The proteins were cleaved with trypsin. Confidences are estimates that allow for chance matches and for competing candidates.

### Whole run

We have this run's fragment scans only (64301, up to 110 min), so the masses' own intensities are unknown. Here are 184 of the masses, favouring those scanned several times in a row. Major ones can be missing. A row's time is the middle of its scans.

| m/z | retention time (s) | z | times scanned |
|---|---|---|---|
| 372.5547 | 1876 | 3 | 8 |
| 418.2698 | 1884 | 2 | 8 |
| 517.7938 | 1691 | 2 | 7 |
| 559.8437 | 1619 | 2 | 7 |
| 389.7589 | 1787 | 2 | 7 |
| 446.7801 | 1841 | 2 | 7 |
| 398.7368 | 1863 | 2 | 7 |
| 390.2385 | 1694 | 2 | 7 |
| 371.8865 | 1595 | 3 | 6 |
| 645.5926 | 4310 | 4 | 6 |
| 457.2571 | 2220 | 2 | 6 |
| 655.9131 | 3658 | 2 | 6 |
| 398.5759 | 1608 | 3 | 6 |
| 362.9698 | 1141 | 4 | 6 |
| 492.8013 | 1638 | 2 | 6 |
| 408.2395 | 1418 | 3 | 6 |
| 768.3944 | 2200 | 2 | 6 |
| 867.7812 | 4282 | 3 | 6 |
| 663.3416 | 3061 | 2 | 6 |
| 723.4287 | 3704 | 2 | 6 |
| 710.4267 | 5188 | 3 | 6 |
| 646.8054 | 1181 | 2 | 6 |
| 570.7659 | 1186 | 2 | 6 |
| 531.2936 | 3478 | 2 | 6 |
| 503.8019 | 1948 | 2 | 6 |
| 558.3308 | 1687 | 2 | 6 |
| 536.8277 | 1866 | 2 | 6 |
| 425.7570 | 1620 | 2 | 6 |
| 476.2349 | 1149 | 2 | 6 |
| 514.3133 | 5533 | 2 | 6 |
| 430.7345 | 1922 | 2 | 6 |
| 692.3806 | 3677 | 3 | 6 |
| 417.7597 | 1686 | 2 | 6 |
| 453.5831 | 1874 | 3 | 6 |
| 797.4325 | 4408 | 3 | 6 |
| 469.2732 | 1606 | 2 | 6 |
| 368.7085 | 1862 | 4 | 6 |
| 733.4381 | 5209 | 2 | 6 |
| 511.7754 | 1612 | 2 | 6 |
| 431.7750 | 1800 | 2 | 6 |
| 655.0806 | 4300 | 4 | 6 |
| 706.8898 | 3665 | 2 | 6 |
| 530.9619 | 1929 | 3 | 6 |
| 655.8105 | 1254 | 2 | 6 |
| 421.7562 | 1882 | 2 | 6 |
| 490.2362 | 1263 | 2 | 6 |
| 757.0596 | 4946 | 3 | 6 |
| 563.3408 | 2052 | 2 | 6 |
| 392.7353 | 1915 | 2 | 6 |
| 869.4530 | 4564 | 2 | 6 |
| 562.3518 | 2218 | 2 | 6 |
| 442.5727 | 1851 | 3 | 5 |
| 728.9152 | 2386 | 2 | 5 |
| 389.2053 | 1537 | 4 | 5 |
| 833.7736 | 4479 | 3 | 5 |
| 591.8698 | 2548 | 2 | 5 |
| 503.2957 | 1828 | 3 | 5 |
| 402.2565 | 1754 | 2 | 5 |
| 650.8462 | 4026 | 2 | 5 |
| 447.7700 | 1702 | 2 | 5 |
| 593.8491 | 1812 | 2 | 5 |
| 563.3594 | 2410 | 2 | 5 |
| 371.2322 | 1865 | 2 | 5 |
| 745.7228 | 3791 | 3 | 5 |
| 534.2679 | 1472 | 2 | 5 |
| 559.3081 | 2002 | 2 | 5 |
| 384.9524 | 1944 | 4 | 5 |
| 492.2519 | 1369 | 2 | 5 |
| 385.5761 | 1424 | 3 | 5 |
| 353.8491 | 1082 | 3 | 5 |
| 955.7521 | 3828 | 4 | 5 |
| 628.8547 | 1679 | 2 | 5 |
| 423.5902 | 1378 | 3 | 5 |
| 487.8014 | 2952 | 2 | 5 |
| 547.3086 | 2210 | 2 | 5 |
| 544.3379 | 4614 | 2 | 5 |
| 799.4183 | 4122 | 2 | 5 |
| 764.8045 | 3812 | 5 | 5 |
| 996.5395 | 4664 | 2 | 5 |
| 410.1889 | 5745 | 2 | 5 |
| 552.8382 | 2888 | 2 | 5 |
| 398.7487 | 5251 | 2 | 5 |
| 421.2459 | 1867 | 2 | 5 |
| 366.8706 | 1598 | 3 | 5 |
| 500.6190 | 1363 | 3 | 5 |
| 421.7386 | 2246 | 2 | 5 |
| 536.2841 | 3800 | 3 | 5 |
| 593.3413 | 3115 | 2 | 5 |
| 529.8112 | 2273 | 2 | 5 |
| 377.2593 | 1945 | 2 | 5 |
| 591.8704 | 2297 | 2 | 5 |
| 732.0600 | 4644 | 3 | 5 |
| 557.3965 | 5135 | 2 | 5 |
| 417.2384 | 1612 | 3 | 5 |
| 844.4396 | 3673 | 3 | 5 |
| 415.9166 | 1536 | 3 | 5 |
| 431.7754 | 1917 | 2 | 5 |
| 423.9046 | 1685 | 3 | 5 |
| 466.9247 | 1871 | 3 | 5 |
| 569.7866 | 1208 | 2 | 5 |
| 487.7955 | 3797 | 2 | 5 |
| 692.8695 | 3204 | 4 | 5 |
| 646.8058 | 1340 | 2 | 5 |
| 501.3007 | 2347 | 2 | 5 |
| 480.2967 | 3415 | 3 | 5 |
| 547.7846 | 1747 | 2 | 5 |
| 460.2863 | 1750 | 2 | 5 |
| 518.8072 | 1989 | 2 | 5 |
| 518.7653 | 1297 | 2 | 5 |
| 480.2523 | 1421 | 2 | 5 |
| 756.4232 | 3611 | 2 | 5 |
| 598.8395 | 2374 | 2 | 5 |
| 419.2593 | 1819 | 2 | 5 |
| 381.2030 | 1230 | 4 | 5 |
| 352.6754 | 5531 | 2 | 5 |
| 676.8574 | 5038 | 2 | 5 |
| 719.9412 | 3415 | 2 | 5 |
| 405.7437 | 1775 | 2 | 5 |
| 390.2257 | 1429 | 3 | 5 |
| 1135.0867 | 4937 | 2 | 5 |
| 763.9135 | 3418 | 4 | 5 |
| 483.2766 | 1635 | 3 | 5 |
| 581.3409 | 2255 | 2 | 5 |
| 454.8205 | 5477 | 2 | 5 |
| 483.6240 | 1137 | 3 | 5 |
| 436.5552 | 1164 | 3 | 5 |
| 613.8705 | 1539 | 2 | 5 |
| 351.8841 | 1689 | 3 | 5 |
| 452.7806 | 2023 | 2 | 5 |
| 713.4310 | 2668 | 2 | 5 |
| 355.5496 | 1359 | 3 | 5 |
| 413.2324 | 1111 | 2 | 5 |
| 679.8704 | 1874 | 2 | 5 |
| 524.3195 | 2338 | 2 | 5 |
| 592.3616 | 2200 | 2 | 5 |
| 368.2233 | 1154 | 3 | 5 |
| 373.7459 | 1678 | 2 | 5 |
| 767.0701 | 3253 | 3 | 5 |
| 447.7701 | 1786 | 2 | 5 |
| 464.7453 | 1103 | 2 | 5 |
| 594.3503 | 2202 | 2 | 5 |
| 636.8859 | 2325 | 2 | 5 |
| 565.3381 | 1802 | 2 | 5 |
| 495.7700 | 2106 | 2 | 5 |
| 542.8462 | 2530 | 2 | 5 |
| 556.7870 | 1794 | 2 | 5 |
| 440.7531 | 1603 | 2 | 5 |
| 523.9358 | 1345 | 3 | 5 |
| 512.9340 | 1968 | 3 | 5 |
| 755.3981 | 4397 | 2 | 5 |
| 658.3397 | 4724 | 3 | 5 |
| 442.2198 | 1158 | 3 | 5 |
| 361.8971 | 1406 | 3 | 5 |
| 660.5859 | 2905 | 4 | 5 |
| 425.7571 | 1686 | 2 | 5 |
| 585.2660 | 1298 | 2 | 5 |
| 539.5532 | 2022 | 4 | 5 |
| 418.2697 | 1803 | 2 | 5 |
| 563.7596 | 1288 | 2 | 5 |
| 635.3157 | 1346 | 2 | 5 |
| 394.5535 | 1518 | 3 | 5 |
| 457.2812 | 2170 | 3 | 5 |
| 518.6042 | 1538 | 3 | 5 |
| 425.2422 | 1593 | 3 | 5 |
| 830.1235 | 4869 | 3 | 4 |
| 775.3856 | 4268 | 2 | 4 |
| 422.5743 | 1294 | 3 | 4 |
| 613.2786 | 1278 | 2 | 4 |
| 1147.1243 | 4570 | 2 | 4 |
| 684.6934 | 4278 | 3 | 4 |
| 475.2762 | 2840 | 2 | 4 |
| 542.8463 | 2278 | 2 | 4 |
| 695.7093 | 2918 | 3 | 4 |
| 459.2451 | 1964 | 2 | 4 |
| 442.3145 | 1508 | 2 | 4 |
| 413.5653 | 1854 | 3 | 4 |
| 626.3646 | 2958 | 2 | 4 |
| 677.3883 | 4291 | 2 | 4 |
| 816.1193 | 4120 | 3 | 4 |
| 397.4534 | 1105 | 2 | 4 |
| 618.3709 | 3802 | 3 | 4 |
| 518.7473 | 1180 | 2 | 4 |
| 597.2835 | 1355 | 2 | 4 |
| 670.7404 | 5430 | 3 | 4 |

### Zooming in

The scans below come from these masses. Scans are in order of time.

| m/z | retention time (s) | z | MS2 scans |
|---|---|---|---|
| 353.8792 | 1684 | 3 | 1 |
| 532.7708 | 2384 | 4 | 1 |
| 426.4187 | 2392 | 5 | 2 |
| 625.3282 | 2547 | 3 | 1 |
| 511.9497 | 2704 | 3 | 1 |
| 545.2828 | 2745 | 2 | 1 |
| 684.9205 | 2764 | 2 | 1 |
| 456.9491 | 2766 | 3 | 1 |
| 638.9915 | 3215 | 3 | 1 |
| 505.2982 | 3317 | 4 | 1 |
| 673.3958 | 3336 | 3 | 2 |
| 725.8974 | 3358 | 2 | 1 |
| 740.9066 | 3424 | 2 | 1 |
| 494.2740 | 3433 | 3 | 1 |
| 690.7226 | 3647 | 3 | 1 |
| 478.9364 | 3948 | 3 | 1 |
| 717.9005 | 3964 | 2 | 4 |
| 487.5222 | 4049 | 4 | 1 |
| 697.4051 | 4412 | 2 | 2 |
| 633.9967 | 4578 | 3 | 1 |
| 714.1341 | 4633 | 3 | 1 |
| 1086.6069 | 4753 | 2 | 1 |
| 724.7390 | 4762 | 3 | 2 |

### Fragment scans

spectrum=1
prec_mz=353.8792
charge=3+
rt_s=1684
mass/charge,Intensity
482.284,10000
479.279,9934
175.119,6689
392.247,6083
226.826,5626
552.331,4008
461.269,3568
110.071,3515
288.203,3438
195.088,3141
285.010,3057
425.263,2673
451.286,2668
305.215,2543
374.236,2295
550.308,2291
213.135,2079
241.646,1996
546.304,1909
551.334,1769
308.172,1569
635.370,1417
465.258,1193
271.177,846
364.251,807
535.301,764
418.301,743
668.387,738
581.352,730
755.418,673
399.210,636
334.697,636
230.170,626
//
Labelled peaks:
mz,ion
175.119,y(1) +R
288.203,y(2) +I
425.263,y(3) +H
213.135,y(3)++
482.284,y(4) +G
241.646,y(4)++
581.352,y(5) +V
668.387,y(6) +S
334.697,y(6)++
392.247,b(1) +(tmtpro)-S
479.279,b(2) +S
635.370,b(4) +VG
271.177,y(2)-NH3
465.258,y(4)-NH3
461.269,b(2)-H2O
364.251,a(1)
451.286,a(2)
195.088,internal GH
308.172,internal GHI
110.071,immonium H
305.215,whole tag
Peptide candidates:
#1 (tmtpro)-SSVGHIR 99%

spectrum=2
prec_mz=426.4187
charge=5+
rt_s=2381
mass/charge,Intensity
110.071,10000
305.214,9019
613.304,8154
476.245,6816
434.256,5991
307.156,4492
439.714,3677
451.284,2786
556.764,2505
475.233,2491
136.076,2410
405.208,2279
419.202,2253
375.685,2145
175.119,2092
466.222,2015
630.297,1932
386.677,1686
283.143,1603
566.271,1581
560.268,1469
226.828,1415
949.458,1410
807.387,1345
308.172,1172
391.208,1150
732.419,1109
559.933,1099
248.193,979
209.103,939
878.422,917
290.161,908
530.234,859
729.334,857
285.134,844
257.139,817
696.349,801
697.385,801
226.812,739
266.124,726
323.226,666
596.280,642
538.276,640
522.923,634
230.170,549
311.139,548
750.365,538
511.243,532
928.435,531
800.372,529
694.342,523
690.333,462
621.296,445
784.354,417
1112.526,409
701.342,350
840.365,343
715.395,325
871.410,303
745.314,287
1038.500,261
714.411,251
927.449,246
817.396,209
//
Labelled peaks:
mz,ion
175.119,y(1) +R
405.208,y(3) +TE
476.245,y(4) +A
613.304,y(5) +H
307.156,y(5)++
750.365,y(6) +H
375.685,y(6)++
807.387,y(7) +G
878.422,y(8) +A
439.714,y(8)++
949.458,y(9) +A
475.233,y(9)++
1112.526,y(10) +Y
556.764,y(10)++
630.297,y(11)++ +F
466.222,y(12)+++ +H
522.923,y(14)+++ +GL
434.256,b(1) +(tmtpro)-E
732.419,b(4) +QGL
596.280,y(5)-NH3
621.296,y(11)-H2O++
714.411,b(4)-H2O
715.395,b(4)-NH3
209.103,internal HA
257.139,internal HF-CO
266.124,internal AGH
283.143,internal FY-CO
285.134,internal HF
308.172,internal GLH
311.139,internal FY
110.071,immonium H
136.076,immonium Y
305.214,whole tag
Peptide candidates:
#1 (tmtpro)-EQGLHFYAAGHHATER 99%

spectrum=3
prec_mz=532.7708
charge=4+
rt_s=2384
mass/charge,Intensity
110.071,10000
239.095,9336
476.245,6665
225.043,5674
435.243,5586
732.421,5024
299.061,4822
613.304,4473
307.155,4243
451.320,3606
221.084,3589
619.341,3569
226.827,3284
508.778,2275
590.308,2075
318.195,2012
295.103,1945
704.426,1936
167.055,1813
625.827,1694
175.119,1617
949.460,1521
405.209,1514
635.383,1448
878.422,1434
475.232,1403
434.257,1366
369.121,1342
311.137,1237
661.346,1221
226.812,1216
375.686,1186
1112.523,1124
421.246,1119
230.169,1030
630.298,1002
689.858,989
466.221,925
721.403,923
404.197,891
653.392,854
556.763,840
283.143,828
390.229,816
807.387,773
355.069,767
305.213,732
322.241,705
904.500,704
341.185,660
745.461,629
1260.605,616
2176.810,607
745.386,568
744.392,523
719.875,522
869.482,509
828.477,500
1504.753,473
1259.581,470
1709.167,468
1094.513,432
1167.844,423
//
Same neutral mass as scan 2, at another charge and at about the same time. Recurring here: scan 2's y(7), y(8), y(9), y(9)++, y(10), y(10)++, y(11)++ and y(12)+++.
Labelled peaks:
mz,ion
175.119,y(1) +R
405.209,y(3) +TE
476.245,y(4) +A
613.304,y(5) +H
307.155,y(5)++
375.686,y(6)++ +H
807.387,y(7) +G
404.197,y(7)++
878.422,y(8) +A
949.460,y(9) +A
475.232,y(9)++
1112.523,y(10) +Y
556.763,y(10)++
1259.581,y(11) +F
630.298,y(11)++
466.221,y(12)+++ +H
434.257,b(1) +(tmtpro)-E
619.341,b(3) +QG
732.421,b(4) +L
869.482,b(5) +H
435.243,b(5)++
508.778,b(6)++ +F
590.308,b(7)++ +Y
625.827,b(8)++ +A
661.346,b(9)++ +A
689.858,b(10)++ +G
1094.513,y(10)-H2O
704.426,a(4)
283.143,internal FY-CO
311.137,internal FY
110.071,immonium H
305.213,whole tag
Peptide candidates:
#1 (tmtpro)-EQGLHFYAAGHHATER 99%

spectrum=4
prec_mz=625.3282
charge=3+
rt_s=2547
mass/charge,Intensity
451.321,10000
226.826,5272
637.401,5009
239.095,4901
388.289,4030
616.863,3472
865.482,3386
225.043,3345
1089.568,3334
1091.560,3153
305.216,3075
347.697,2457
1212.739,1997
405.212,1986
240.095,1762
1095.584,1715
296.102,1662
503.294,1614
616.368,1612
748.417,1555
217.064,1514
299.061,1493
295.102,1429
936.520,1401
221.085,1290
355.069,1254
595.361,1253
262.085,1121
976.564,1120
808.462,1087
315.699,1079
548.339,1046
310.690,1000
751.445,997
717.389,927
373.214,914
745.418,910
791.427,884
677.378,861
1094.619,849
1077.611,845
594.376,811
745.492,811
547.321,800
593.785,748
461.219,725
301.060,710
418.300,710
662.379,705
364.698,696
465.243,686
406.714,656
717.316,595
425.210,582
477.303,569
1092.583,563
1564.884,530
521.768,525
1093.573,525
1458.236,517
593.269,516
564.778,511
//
Labelled peaks:
mz,ion
451.321,y(1) +K(tmtpro)
637.401,y(2) +W
751.445,y(3) +N
808.462,y(4) +G
865.482,y(5) +G
936.520,y(6) +A
262.085,b(2) +M(ox)N
347.697,b(3)++ +K(tmtpro)
405.212,b(4)++ +D
310.690,y(2)-NH3++
791.427,y(4)-NH3
745.418,b(4)-CH4SO
461.219,b(5)-NH3++
662.379,internal NK(tmtpro)D
677.378,internal K(tmtpro)DE
748.417,internal K(tmtpro)DEA
305.216,whole tag
Peptide candidates:
#1 M(ox)NK(tmtpro)DEAGGNWK(tmtpro) 99%

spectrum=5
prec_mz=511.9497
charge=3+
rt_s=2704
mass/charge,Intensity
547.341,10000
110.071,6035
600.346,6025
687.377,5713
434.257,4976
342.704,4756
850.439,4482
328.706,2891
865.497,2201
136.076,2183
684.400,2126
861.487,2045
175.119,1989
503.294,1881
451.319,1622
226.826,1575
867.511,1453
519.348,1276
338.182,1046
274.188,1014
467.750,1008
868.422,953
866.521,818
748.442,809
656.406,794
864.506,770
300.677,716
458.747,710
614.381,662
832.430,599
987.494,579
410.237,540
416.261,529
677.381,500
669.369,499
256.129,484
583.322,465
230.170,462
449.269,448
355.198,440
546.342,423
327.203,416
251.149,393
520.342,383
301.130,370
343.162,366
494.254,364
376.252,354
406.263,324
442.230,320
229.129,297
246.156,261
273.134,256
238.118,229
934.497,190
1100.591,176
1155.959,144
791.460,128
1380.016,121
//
Labelled peaks:
mz,ion
175.119,y(1) +R
246.156,y(2) +A
416.261,y(4) +AV
503.294,y(5) +S
600.346,y(6) +P
300.677,y(6)++
687.377,y(7) +S
850.439,y(8) +Y
987.494,y(9) +H
494.254,y(9)++
1100.591,y(10) +L
434.257,b(1) +(tmtpro)-E
547.341,b(2) +L
684.400,b(3) +H
342.704,b(3)++
934.497,b(5) +YS
467.750,b(5)++
229.129,y(2)-NH3
583.322,y(6)-NH3
669.369,y(7)-H2O
832.430,y(8)-H2O
458.747,b(5)-H2O++
406.263,a(1)
519.348,a(2)
656.406,a(3)
238.118,internal PSA-H2O
251.149,internal LH
256.129,internal PSA
273.134,internal HY-CO
301.130,internal HY
343.162,internal SPSA
355.198,internal PSAV
110.071,immonium H
136.076,immonium Y
Peptide candidates:
#1 (tmtpro)-ELHYSPSAVAR 99%

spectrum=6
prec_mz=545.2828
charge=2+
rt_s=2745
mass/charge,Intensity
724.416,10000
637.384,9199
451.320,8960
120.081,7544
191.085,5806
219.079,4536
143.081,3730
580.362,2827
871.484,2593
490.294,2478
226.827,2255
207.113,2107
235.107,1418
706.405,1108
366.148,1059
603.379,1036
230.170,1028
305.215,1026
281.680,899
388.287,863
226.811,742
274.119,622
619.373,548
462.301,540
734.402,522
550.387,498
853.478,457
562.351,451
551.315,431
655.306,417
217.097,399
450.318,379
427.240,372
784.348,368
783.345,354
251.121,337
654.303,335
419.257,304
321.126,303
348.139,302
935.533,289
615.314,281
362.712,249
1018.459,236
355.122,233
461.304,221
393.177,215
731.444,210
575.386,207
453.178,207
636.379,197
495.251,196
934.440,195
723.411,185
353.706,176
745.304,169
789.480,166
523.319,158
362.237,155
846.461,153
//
Labelled peaks:
mz,ion
451.320,y(1) +K(tmtpro)
580.362,y(2) +E
637.384,y(3) +G
724.416,y(4) +S
362.712,y(4)++
871.484,y(5) +F
219.079,b(2) +SM
366.148,b(3) +F
453.178,b(4) +S
562.351,y(2)-H2O
619.373,y(3)-H2O
706.405,y(4)-H2O
353.706,y(4)-H2O++
853.478,y(5)-H2O
427.240,y(5)-H2O++
348.139,b(3)-H2O
191.085,a(2)
207.113,internal FS-CO
217.097,internal FS-H2O
235.107,internal FS
120.081,immonium F
305.215,whole tag
Peptide candidates:
#1 SMFSGEK(tmtpro) 98%

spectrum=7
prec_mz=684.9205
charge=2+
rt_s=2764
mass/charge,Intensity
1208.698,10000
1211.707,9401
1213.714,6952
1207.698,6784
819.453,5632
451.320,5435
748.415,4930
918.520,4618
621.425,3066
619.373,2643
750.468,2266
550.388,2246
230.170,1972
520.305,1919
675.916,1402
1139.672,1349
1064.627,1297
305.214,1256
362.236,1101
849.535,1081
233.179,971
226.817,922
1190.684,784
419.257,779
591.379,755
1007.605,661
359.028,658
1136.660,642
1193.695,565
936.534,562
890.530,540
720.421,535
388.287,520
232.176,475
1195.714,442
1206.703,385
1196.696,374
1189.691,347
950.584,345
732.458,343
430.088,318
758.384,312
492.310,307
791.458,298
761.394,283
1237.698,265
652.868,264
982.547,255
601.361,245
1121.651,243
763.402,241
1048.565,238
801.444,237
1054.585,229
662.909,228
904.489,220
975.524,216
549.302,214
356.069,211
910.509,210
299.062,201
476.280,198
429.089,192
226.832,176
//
Labelled peaks:
mz,ion
451.320,y(1) +K(tmtpro)
550.388,y(2) +V
621.425,y(3) +A
750.468,y(4) +E
849.535,y(5) +V
950.584,y(6) +T
1007.605,y(7) +G
362.236,b(1) +(tmtpro)-G
419.257,b(2) +G
520.305,b(3) +T
619.373,b(4) +V
748.415,b(5) +E
819.453,b(6) +A
918.520,b(7) +V
732.458,y(4)-H2O
601.361,b(4)-H2O
801.444,b(6)-H2O
492.310,a(3)
591.379,a(4)
720.421,a(5)
791.458,a(6)
890.530,a(7)
675.916,prec-H2O++
305.214,whole tag
Peptide candidates:
#1 (tmtpro)-GGTVEAVK(tmtpro) 99%

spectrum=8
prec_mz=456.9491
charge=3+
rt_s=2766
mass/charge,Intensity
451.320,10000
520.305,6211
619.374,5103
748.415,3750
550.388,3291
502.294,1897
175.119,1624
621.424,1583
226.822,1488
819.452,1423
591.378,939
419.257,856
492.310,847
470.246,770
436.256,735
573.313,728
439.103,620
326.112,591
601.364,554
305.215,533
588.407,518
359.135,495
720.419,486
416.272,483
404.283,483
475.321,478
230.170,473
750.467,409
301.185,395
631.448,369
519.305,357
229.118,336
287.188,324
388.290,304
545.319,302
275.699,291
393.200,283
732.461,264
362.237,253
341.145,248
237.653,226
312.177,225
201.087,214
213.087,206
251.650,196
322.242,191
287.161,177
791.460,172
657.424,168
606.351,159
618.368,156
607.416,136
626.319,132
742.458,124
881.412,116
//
Same neutral mass as scan 7, at another charge and at about the same time. The peaks in common include that scan's b(3), b(4), b(5), b(6), y(1), y(2), y(3) and y(4).
Labelled peaks:
mz,ion
451.320,y(1) +K(tmtpro)
550.388,y(2) +V
275.699,y(2)++
621.424,y(3) +A
750.467,y(4) +E
362.237,b(1) +(tmtpro)-G
419.257,b(2) +G
520.305,b(3) +T
619.374,b(4) +V
748.415,b(5) +E
819.452,b(6) +A
732.461,y(4)-H2O
502.294,b(3)-H2O
601.364,b(4)-H2O
492.310,a(3)
591.378,a(4)
720.419,a(5)
791.460,a(6)
201.087,internal EA
229.118,internal VE
305.215,whole tag
Peptide candidates:
#1 (tmtpro)-GGTVEAVK(tmtpro) 99%

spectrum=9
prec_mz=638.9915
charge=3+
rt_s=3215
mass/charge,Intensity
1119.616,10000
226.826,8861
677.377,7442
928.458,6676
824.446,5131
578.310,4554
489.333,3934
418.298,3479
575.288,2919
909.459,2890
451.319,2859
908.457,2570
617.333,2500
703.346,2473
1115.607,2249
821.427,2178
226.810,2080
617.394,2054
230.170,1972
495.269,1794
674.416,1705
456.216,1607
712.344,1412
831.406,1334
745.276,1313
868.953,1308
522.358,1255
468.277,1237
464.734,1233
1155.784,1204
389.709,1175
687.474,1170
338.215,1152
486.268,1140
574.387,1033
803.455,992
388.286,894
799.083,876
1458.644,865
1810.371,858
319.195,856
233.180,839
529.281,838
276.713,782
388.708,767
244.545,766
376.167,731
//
Labelled peaks:
mz,ion
575.288,y(6)
703.346,y(7) +Q
831.406,y(8) +Q
928.458,y(9) +P
464.734,y(9)++
578.310,b(3) +(tmtpro)-GTD
677.377,b(4) +V
824.446,b(5) +F
456.216,y(9)-NH3++
Peptide candidates:
#1 (tmtpro)-GTDVFYPQQGAGNTR 98%

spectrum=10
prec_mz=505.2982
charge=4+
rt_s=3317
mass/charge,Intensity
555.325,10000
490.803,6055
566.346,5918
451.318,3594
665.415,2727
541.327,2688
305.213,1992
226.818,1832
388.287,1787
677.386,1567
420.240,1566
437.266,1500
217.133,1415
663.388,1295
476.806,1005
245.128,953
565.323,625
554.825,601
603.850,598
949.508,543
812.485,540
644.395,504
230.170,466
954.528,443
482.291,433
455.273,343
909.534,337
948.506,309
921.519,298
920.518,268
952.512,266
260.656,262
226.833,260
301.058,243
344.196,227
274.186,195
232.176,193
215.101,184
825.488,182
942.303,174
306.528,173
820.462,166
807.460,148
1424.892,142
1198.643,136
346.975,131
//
Labelled peaks:
mz,ion
451.318,y(1) +K(tmtpro)
566.346,y(2) +D
665.415,y(3) +V
812.485,y(4) +F
909.534,y(5) +P
455.273,y(5)++
420.240,b(1) +(tmtpro)-D
490.803,b(3)++ +QK(tmtpro)
555.325,b(4)++ +E
603.850,b(5)++ +P
677.386,b(6)++ +F
482.291,b(3)-NH3++
215.101,internal VD
217.133,internal PF-CO
245.128,internal PF
344.196,internal PFV
305.213,whole tag
Peptide candidates:
#1 (tmtpro)-DQK(tmtpro)EPFVDK(tmtpro) 99%

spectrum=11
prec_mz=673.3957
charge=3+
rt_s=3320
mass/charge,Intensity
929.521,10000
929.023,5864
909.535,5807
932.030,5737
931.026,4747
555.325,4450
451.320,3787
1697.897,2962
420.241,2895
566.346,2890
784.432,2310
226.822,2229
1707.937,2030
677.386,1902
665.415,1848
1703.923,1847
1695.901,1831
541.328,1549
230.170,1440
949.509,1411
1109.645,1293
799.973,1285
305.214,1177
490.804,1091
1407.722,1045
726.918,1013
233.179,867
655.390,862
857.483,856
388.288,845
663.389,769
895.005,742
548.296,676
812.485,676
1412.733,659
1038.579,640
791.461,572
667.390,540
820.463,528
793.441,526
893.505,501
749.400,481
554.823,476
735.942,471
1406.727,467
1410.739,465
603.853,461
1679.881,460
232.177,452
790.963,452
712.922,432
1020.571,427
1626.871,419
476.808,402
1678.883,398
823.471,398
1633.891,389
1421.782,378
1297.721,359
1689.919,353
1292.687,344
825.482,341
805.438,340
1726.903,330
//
The same neutral mass as scan 10, at another charge and at about the same time. Recurring here: scan 10's b(4)++, b(5)++, b(6)++, y(1), y(2), y(3), y(4) and y(5).
Labelled peaks:
mz,ion
451.320,y(1) +K(tmtpro)
566.346,y(2) +D
665.415,y(3) +V
812.485,y(4) +F
909.535,y(5) +P
1038.579,y(6) +E
735.942,y(7)++ +K(tmtpro)
799.973,y(8)++ +Q
420.241,b(1) +(tmtpro)-D
548.296,b(2) +Q
490.804,b(3)++ +K(tmtpro)
1109.645,b(4) +E
555.325,b(4)++
603.853,b(5)++ +P
677.386,b(6)++ +F
726.918,b(7)++ +V
784.432,b(8)++ +D
1020.571,y(6)-H2O
790.963,y(8)-H2O++
791.461,y(8)-NH3++
667.390,prec-H2O+++
305.214,whole tag
Peptide candidates:
#1 (tmtpro)-DQK(tmtpro)EPFVDK(tmtpro) 99%

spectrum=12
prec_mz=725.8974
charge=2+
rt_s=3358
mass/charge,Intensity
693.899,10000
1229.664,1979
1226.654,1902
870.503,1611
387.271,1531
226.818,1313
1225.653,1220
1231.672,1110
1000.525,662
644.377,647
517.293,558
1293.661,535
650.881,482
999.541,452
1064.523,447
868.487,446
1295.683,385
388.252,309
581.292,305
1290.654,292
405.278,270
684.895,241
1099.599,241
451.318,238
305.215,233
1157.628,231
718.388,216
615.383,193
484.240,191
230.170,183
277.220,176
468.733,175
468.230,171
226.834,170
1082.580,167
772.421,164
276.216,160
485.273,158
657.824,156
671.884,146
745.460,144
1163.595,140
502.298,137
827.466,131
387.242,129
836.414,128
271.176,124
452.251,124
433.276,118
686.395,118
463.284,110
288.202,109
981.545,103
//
Labelled peaks:
mz,ion
288.202,y(2) +IR
387.271,y(3) +V
502.298,y(4) +D
615.383,y(5) +I
870.503,y(8) +PGT
999.541,y(9) +E
452.251,b(1) +(tmtpro)-M(ox)
581.292,b(2) +E
836.414,b(5) +PGT
1064.523,b(7) +ID
1163.595,b(8) +V
271.176,y(2)-NH3
485.273,y(4)-NH3
981.545,y(9)-H2O
517.293,b(2)-CH4SO
772.421,b(5)-CH4SO
1000.525,b(7)-CH4SO
1099.599,b(8)-CH4SO
693.899,prec-CH4SO++
305.215,whole tag
Peptide candidates:
#1 (tmtpro)-M(ox)EPGTIDVIR 99%

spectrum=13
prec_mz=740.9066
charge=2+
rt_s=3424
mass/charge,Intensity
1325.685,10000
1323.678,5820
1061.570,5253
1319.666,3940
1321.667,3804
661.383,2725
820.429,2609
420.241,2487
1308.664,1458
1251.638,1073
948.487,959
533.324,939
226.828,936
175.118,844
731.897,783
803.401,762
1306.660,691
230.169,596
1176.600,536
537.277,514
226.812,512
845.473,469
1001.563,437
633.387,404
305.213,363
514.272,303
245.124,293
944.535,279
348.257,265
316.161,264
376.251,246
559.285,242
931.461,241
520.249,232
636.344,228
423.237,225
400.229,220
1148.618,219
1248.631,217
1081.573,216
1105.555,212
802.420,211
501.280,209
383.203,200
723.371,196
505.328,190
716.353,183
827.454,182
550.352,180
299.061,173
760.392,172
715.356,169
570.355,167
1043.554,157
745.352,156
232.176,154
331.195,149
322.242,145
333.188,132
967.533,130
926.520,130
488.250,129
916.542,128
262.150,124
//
Labelled peaks:
mz,ion
175.118,y(1) +R
262.150,y(2) +S
333.188,y(3) +A
537.277,y(5) +GF
636.344,y(6) +V
723.371,y(7) +S
820.429,y(8) +P
948.487,y(9) +Q
1061.570,y(10) +I
420.241,b(1) +(tmtpro)-D
533.324,b(2) +I
661.383,b(3) +Q
845.473,b(5) +PS
944.535,b(6) +V
1001.563,b(7) +G
1148.618,b(8) +F
245.124,y(2)-NH3
316.161,y(3)-NH3
520.249,y(5)-NH3
802.420,y(8)-H2O
803.401,y(8)-NH3
931.461,y(9)-NH3
1043.554,y(10)-H2O
827.454,b(5)-H2O
926.520,b(6)-H2O
505.328,a(2)
633.387,a(3)
916.542,a(6)
731.897,prec-H2O++
488.250,internal PSVGF
559.285,internal PSVGFA
305.213,whole tag
Peptide candidates:
#1 (tmtpro)-DIQPSVGFASR 99%

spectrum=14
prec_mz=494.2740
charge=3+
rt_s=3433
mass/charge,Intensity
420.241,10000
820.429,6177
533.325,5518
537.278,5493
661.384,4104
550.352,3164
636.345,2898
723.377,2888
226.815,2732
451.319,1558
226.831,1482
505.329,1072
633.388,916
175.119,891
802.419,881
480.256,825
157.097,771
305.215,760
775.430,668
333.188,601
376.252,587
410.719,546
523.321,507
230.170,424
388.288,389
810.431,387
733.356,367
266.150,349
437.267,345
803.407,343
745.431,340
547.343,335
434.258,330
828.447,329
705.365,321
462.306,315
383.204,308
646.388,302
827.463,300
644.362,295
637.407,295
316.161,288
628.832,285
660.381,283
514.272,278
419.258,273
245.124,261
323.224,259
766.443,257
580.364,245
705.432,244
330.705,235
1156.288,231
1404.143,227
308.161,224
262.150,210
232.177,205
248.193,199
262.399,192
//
The same neutral mass as scan 13, in a different charge state and at about the same time. Shared peaks include scan 13's b(3), y(1), y(2), y(3), y(5), y(6), y(7) and y(8).
Labelled peaks:
mz,ion
175.119,y(1) +R
262.150,y(2) +S
333.188,y(3) +A
480.256,y(4) +F
537.278,y(5) +G
636.345,y(6) +V
723.377,y(7) +S
820.429,y(8) +P
410.719,y(8)++
420.241,b(1) +(tmtpro)-D
533.325,b(2) +I
661.384,b(3) +Q
245.124,y(2)-NH3
316.161,y(3)-NH3
705.365,y(7)-H2O
802.419,y(8)-H2O
803.407,y(8)-NH3
644.362,b(3)-NH3
827.463,b(5)-H2O
828.447,b(5)-NH3
505.329,a(2)
633.388,a(3)
157.097,internal VG
305.215,whole tag
Peptide candidates:
#1 (tmtpro)-DIQPSVGFASR 99%

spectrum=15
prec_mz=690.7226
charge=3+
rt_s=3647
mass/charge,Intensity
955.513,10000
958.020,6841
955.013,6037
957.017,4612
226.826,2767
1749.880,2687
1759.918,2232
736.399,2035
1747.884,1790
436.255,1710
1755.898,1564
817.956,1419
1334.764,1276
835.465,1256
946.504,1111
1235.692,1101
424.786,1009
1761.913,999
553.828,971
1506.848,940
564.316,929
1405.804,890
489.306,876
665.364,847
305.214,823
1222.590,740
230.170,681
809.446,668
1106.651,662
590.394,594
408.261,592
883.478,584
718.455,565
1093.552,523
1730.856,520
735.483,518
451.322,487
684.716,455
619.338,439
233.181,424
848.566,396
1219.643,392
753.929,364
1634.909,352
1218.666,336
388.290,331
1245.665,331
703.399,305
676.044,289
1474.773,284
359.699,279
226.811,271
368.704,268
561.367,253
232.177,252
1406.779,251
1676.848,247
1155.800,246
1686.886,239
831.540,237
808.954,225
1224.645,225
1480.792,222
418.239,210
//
Labelled peaks:
mz,ion
735.483,y(3) +QK(tmtpro)R
848.566,y(4) +I
424.786,y(4)++
489.306,y(5)++ +E
1106.651,y(6) +E
553.828,y(6)++
1235.692,y(7) +E
1334.764,y(8) +V
1405.804,y(9) +A
703.399,y(9)++
1506.848,y(10) +T
753.929,y(10)++
1634.909,y(11) +Q
817.956,y(11)++
436.255,b(1) +(tmtpro)-M
564.316,b(2) +Q
665.364,b(3) +T
736.399,b(4) +A
835.465,b(5) +V
1093.552,b(7) +EE
1222.590,b(8) +E
590.394,y(2)-NH3
718.455,y(3)-NH3
831.540,y(4)-NH3
1218.666,y(7)-NH3
808.954,y(11)-H2O++
809.446,y(11)-NH3++
946.504,b(6)-H2O
408.261,a(1)
684.716,prec-H2O+++
305.214,whole tag
Peptide candidates:
#1 (tmtpro)-MQTAVEEEIQK(tmtpro)R 99%

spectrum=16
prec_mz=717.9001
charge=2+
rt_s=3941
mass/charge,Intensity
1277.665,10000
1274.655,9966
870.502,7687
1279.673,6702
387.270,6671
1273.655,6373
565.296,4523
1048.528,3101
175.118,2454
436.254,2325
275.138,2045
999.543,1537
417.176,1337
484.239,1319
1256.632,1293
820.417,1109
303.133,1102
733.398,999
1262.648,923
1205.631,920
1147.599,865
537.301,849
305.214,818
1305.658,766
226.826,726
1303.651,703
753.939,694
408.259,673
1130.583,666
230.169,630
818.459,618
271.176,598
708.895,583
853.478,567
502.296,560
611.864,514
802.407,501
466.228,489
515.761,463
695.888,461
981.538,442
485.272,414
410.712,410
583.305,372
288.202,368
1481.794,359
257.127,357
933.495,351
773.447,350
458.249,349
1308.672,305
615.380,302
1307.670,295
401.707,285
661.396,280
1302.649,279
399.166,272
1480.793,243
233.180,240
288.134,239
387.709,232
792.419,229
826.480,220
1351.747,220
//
Relative to scan 12, the neutral mass is about 15.99 Da lighter. The peaks in common include scan 12's y(2), y(3), y(4), y(5), y(8) and y(9). Shifted by that mass: scan 12's b(1) to 436.254, b(2) to 565.296, b(5) to 820.417, b(7) to 1048.528, b(8) to 1147.599.
Labelled peaks:
mz,ion
175.118,y(1) +R
288.202,y(2) +I
387.270,y(3) +V
502.296,y(4) +D
615.380,y(5) +I
773.447,y(7) +GT
870.502,y(8) +P
999.543,y(9) +E
436.254,b(1) +(tmtpro)-M
565.296,b(2) +E
820.417,b(5) +PGT
933.495,b(6) +I
1048.528,b(7) +D
1147.599,b(8) +V
271.176,y(2)-NH3
485.272,y(4)-NH3
853.478,y(8)-NH3
981.538,y(9)-H2O
802.407,b(5)-H2O
408.259,a(1)
537.301,a(2)
792.419,a(5)
708.895,prec-H2O++
484.239,internal PGTID
583.305,internal PGTIDV
305.214,whole tag
Peptide candidates:
#1 (tmtpro)-MEPGTIDVIR 99%

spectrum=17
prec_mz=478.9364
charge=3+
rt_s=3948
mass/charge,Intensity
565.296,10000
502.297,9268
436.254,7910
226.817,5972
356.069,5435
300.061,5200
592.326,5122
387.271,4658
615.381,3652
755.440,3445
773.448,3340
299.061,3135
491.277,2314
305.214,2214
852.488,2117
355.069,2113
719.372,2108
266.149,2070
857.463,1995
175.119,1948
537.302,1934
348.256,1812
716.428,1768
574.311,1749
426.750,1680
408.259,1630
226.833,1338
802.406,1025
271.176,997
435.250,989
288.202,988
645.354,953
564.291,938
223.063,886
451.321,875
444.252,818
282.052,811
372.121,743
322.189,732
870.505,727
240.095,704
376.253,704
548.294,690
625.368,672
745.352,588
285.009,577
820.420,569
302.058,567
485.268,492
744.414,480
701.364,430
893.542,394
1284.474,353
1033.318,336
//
The same neutral mass as scan 16, at another charge and at about the same time. Shared peaks include that scan's b(5), y(1), y(2), y(3), y(4), y(5), y(7) and y(8).
Labelled peaks:
mz,ion
175.119,y(1) +R
288.202,y(2) +I
387.271,y(3) +V
502.297,y(4) +D
615.381,y(5) +I
716.428,y(6) +T
773.448,y(7) +G
870.505,y(8) +P
436.254,b(1) +(tmtpro)-M
565.296,b(2) +E
719.372,b(4) +PG
820.420,b(5) +T
271.176,y(2)-NH3
485.268,y(4)-NH3
755.440,y(7)-H2O
852.488,y(8)-H2O
426.750,y(8)-H2O++
701.364,b(4)-H2O
802.406,b(5)-H2O
408.259,a(1)
537.302,a(2)
305.214,whole tag
Peptide candidates:
#1 (tmtpro)-MEPGTIDVIR 99%

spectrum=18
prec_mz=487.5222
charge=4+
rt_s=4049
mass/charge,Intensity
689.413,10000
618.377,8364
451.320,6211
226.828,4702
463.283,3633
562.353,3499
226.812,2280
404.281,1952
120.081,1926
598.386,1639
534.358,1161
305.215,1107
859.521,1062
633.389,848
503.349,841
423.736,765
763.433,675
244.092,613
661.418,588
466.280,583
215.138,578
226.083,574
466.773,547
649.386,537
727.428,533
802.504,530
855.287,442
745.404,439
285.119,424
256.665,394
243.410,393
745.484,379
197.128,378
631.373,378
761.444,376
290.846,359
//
Labelled peaks:
mz,ion
451.320,y(1) +K(tmtpro)
598.386,y(2) +F
727.428,y(3) +E
463.283,b(2) +(tmtpro)-TG
562.353,b(3) +V
649.386,b(4) +S
763.433,b(5) +N
631.373,b(4)-H2O
745.404,b(5)-H2O
534.358,a(3)
120.081,immonium F
305.215,whole tag
Peptide candidates:
#1 (tmtpro)-TGVSNTLENEFK(tmtpro) 99%

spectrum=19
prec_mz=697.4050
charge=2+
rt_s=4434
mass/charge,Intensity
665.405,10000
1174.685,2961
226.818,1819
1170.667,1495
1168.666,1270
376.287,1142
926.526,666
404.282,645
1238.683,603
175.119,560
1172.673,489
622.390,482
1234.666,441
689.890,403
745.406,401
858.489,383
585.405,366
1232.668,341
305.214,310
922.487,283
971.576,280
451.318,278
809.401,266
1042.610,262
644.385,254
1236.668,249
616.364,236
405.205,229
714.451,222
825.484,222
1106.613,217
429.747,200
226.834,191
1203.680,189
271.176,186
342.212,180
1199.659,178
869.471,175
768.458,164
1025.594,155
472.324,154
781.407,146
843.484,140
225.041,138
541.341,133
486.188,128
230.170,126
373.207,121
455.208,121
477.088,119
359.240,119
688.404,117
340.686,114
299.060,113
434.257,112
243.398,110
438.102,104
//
Labelled peaks:
mz,ion
175.119,y(1) +R
359.240,y(3) +AL
472.324,y(4) +L
585.405,y(5) +I
714.451,y(6) +E
843.484,y(7) +E
404.282,b(1) +(tmtpro)-V
809.401,b(4) +M(ox)EE
922.487,b(5) +I
1106.613,b(7) +LA
271.176,y(2)-NH3
342.212,y(3)-NH3
825.484,y(7)-H2O
926.526,y(8)-CH4SO
616.364,b(3)-CH4SO
745.406,b(4)-CH4SO
858.489,b(5)-CH4SO
971.576,b(6)-CH4SO
1042.610,b(7)-CH4SO
376.287,a(1)
781.407,a(4)
665.405,prec-CH4SO++
688.404,prec-H2O++
305.214,whole tag
Peptide candidates:
#1 (tmtpro)-VM(ox)EEILALR 99%

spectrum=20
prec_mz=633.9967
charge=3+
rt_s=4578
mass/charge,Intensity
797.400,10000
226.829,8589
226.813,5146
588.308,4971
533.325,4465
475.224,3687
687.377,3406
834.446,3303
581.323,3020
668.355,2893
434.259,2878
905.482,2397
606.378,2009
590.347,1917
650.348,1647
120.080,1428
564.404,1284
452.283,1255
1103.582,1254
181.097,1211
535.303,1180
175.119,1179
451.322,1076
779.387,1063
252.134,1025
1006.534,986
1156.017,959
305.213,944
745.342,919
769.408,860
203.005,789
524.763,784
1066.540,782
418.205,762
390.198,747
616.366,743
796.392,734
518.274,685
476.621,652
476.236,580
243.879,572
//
Labelled peaks:
mz,ion
175.119,y(1) +R
418.205,y(3) +NE
475.224,y(4) +G
588.308,y(5) +L
687.377,y(6) +V
834.446,y(7) +F
905.482,y(8) +A
1006.534,y(9) +T
1103.582,y(10) +P
452.283,b(1) +(tmtpro)-F
581.323,b(2) +E
668.355,b(3) +S
797.400,b(4) +E
1066.540,b(7) +PTA
650.348,b(3)-H2O
779.387,b(4)-H2O
769.408,a(4)
120.080,immonium F
305.213,whole tag
Peptide candidates:
#1 (tmtpro)-FESEPTAFVLGNER 99%

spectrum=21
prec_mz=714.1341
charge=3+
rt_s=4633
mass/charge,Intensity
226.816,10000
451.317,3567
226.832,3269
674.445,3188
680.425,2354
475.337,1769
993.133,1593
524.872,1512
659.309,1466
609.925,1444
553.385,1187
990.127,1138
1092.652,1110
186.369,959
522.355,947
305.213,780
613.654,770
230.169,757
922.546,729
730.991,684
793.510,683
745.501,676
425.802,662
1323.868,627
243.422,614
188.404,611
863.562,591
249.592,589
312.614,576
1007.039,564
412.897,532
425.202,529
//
Labelled peaks:
mz,ion
451.317,y(1) +K(tmtpro)
522.355,y(2) +A
680.425,y(4) +GT
793.510,y(5) +I
922.546,y(6) +E
1092.652,y(8) +GL
425.802,b(2)++ +(tmtpro)-K(tmtpro)L
475.337,b(3)++ +V
524.872,b(4)++ +V
553.385,b(5)++ +G
609.925,b(6)++ +L
674.445,b(7)++ +E
730.991,b(8)++ +I
305.213,whole tag
Peptide candidates:
#1 (tmtpro)-K(tmtpro)LVVGLEIGTAK(tmtpro) 99%

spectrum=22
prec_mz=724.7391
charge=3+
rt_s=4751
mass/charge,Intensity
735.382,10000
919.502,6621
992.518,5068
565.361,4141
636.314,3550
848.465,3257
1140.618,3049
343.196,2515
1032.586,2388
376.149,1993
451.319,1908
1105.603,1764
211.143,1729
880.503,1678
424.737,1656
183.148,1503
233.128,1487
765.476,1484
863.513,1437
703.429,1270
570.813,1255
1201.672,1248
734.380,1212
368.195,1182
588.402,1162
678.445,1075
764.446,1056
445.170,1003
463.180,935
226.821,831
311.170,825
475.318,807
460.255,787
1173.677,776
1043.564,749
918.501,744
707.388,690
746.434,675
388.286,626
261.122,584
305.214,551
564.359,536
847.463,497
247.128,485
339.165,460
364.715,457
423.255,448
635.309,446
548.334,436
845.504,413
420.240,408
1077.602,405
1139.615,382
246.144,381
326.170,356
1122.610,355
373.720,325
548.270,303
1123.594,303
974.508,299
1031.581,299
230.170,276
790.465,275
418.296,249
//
Labelled peaks:
mz,ion
451.319,y(1) +K(tmtpro)
565.361,y(2) +N
678.445,y(3) +L
765.476,y(4) +S
880.503,y(5) +D
1043.564,y(6) +Y
1140.618,y(7) +P
570.813,y(7)++
420.240,b(1) +(tmtpro)-D
636.314,b(3) +SE
735.382,b(4) +V
848.465,b(5) +I
919.502,b(6) +A
1032.586,b(7) +L
548.334,y(2)-NH3
1122.610,y(7)-H2O
1123.594,y(7)-NH3
707.388,a(4)
183.148,internal LP-CO
211.143,internal LP
233.128,internal PY-CO
261.122,internal PY
376.149,internal PYD
463.180,internal PYDS
305.214,whole tag
Peptide candidates:
#1 (tmtpro)-DSEVIALPYDSLNK(tmtpro) 99%

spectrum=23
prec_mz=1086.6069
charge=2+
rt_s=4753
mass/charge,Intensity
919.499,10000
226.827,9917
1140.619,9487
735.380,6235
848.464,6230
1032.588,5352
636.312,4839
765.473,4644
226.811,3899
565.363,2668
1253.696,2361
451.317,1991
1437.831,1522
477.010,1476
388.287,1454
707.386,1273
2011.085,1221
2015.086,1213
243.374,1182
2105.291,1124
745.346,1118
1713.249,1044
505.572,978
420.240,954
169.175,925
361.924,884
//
The same neutral mass as scan 22, in a different charge state and at about the same time. The peaks in common include that scan's b(4), b(5), b(6), b(7), y(1), y(2), y(4) and y(7).
Labelled peaks:
mz,ion
451.317,y(1) +K(tmtpro)
565.363,y(2) +N
765.473,y(4) +SL
1140.619,y(7) +PYD
1253.696,y(8) +L
1437.831,y(10) +IA
420.240,b(1) +(tmtpro)-D
636.312,b(3) +SE
735.380,b(4) +V
848.464,b(5) +I
919.499,b(6) +A
1032.588,b(7) +L
707.386,a(4)
Peptide candidates:
#1 (tmtpro)-DSEVIALPYDSLNK(tmtpro) 99%

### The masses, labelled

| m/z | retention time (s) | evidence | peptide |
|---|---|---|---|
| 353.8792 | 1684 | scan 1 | (tmtpro)-SSVGHIR |
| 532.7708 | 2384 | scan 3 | (tmtpro)-EQGLHFYAAGHHATER |
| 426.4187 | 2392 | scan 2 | (tmtpro)-EQGLHFYAAGHHATER |
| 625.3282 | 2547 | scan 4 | M(ox)NK(tmtpro)DEAGGNWK(tmtpro) |
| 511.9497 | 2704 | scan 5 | (tmtpro)-ELHYSPSAVAR |
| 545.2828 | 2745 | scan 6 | SMFSGEK(tmtpro) |
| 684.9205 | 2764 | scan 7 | (tmtpro)-GGTVEAVK(tmtpro) |
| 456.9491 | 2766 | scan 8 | (tmtpro)-GGTVEAVK(tmtpro) |
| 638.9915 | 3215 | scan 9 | (tmtpro)-GTDVFYPQQGAGNTR |
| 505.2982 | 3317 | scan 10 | (tmtpro)-DQK(tmtpro)EPFVDK(tmtpro) |
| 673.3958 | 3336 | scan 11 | (tmtpro)-DQK(tmtpro)EPFVDK(tmtpro) |
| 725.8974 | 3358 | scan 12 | (tmtpro)-M(ox)EPGTIDVIR |
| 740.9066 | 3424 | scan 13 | (tmtpro)-DIQPSVGFASR |
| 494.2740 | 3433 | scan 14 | (tmtpro)-DIQPSVGFASR |
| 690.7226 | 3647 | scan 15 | (tmtpro)-MQTAVEEEIQK(tmtpro)R |
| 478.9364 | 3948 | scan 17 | (tmtpro)-MEPGTIDVIR |
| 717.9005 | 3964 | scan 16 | (tmtpro)-MEPGTIDVIR |
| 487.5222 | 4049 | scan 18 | (tmtpro)-TGVSNTLENEFK(tmtpro) |
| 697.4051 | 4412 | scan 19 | (tmtpro)-VM(ox)EEILALR |
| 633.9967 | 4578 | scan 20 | (tmtpro)-FESEPTAFVLGNER |
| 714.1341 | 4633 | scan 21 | (tmtpro)-K(tmtpro)LVVGLEIGTAK(tmtpro) |
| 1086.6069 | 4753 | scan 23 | (tmtpro)-DSEVIALPYDSLNK(tmtpro) |
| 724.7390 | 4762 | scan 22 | (tmtpro)-DSEVIALPYDSLNK(tmtpro) |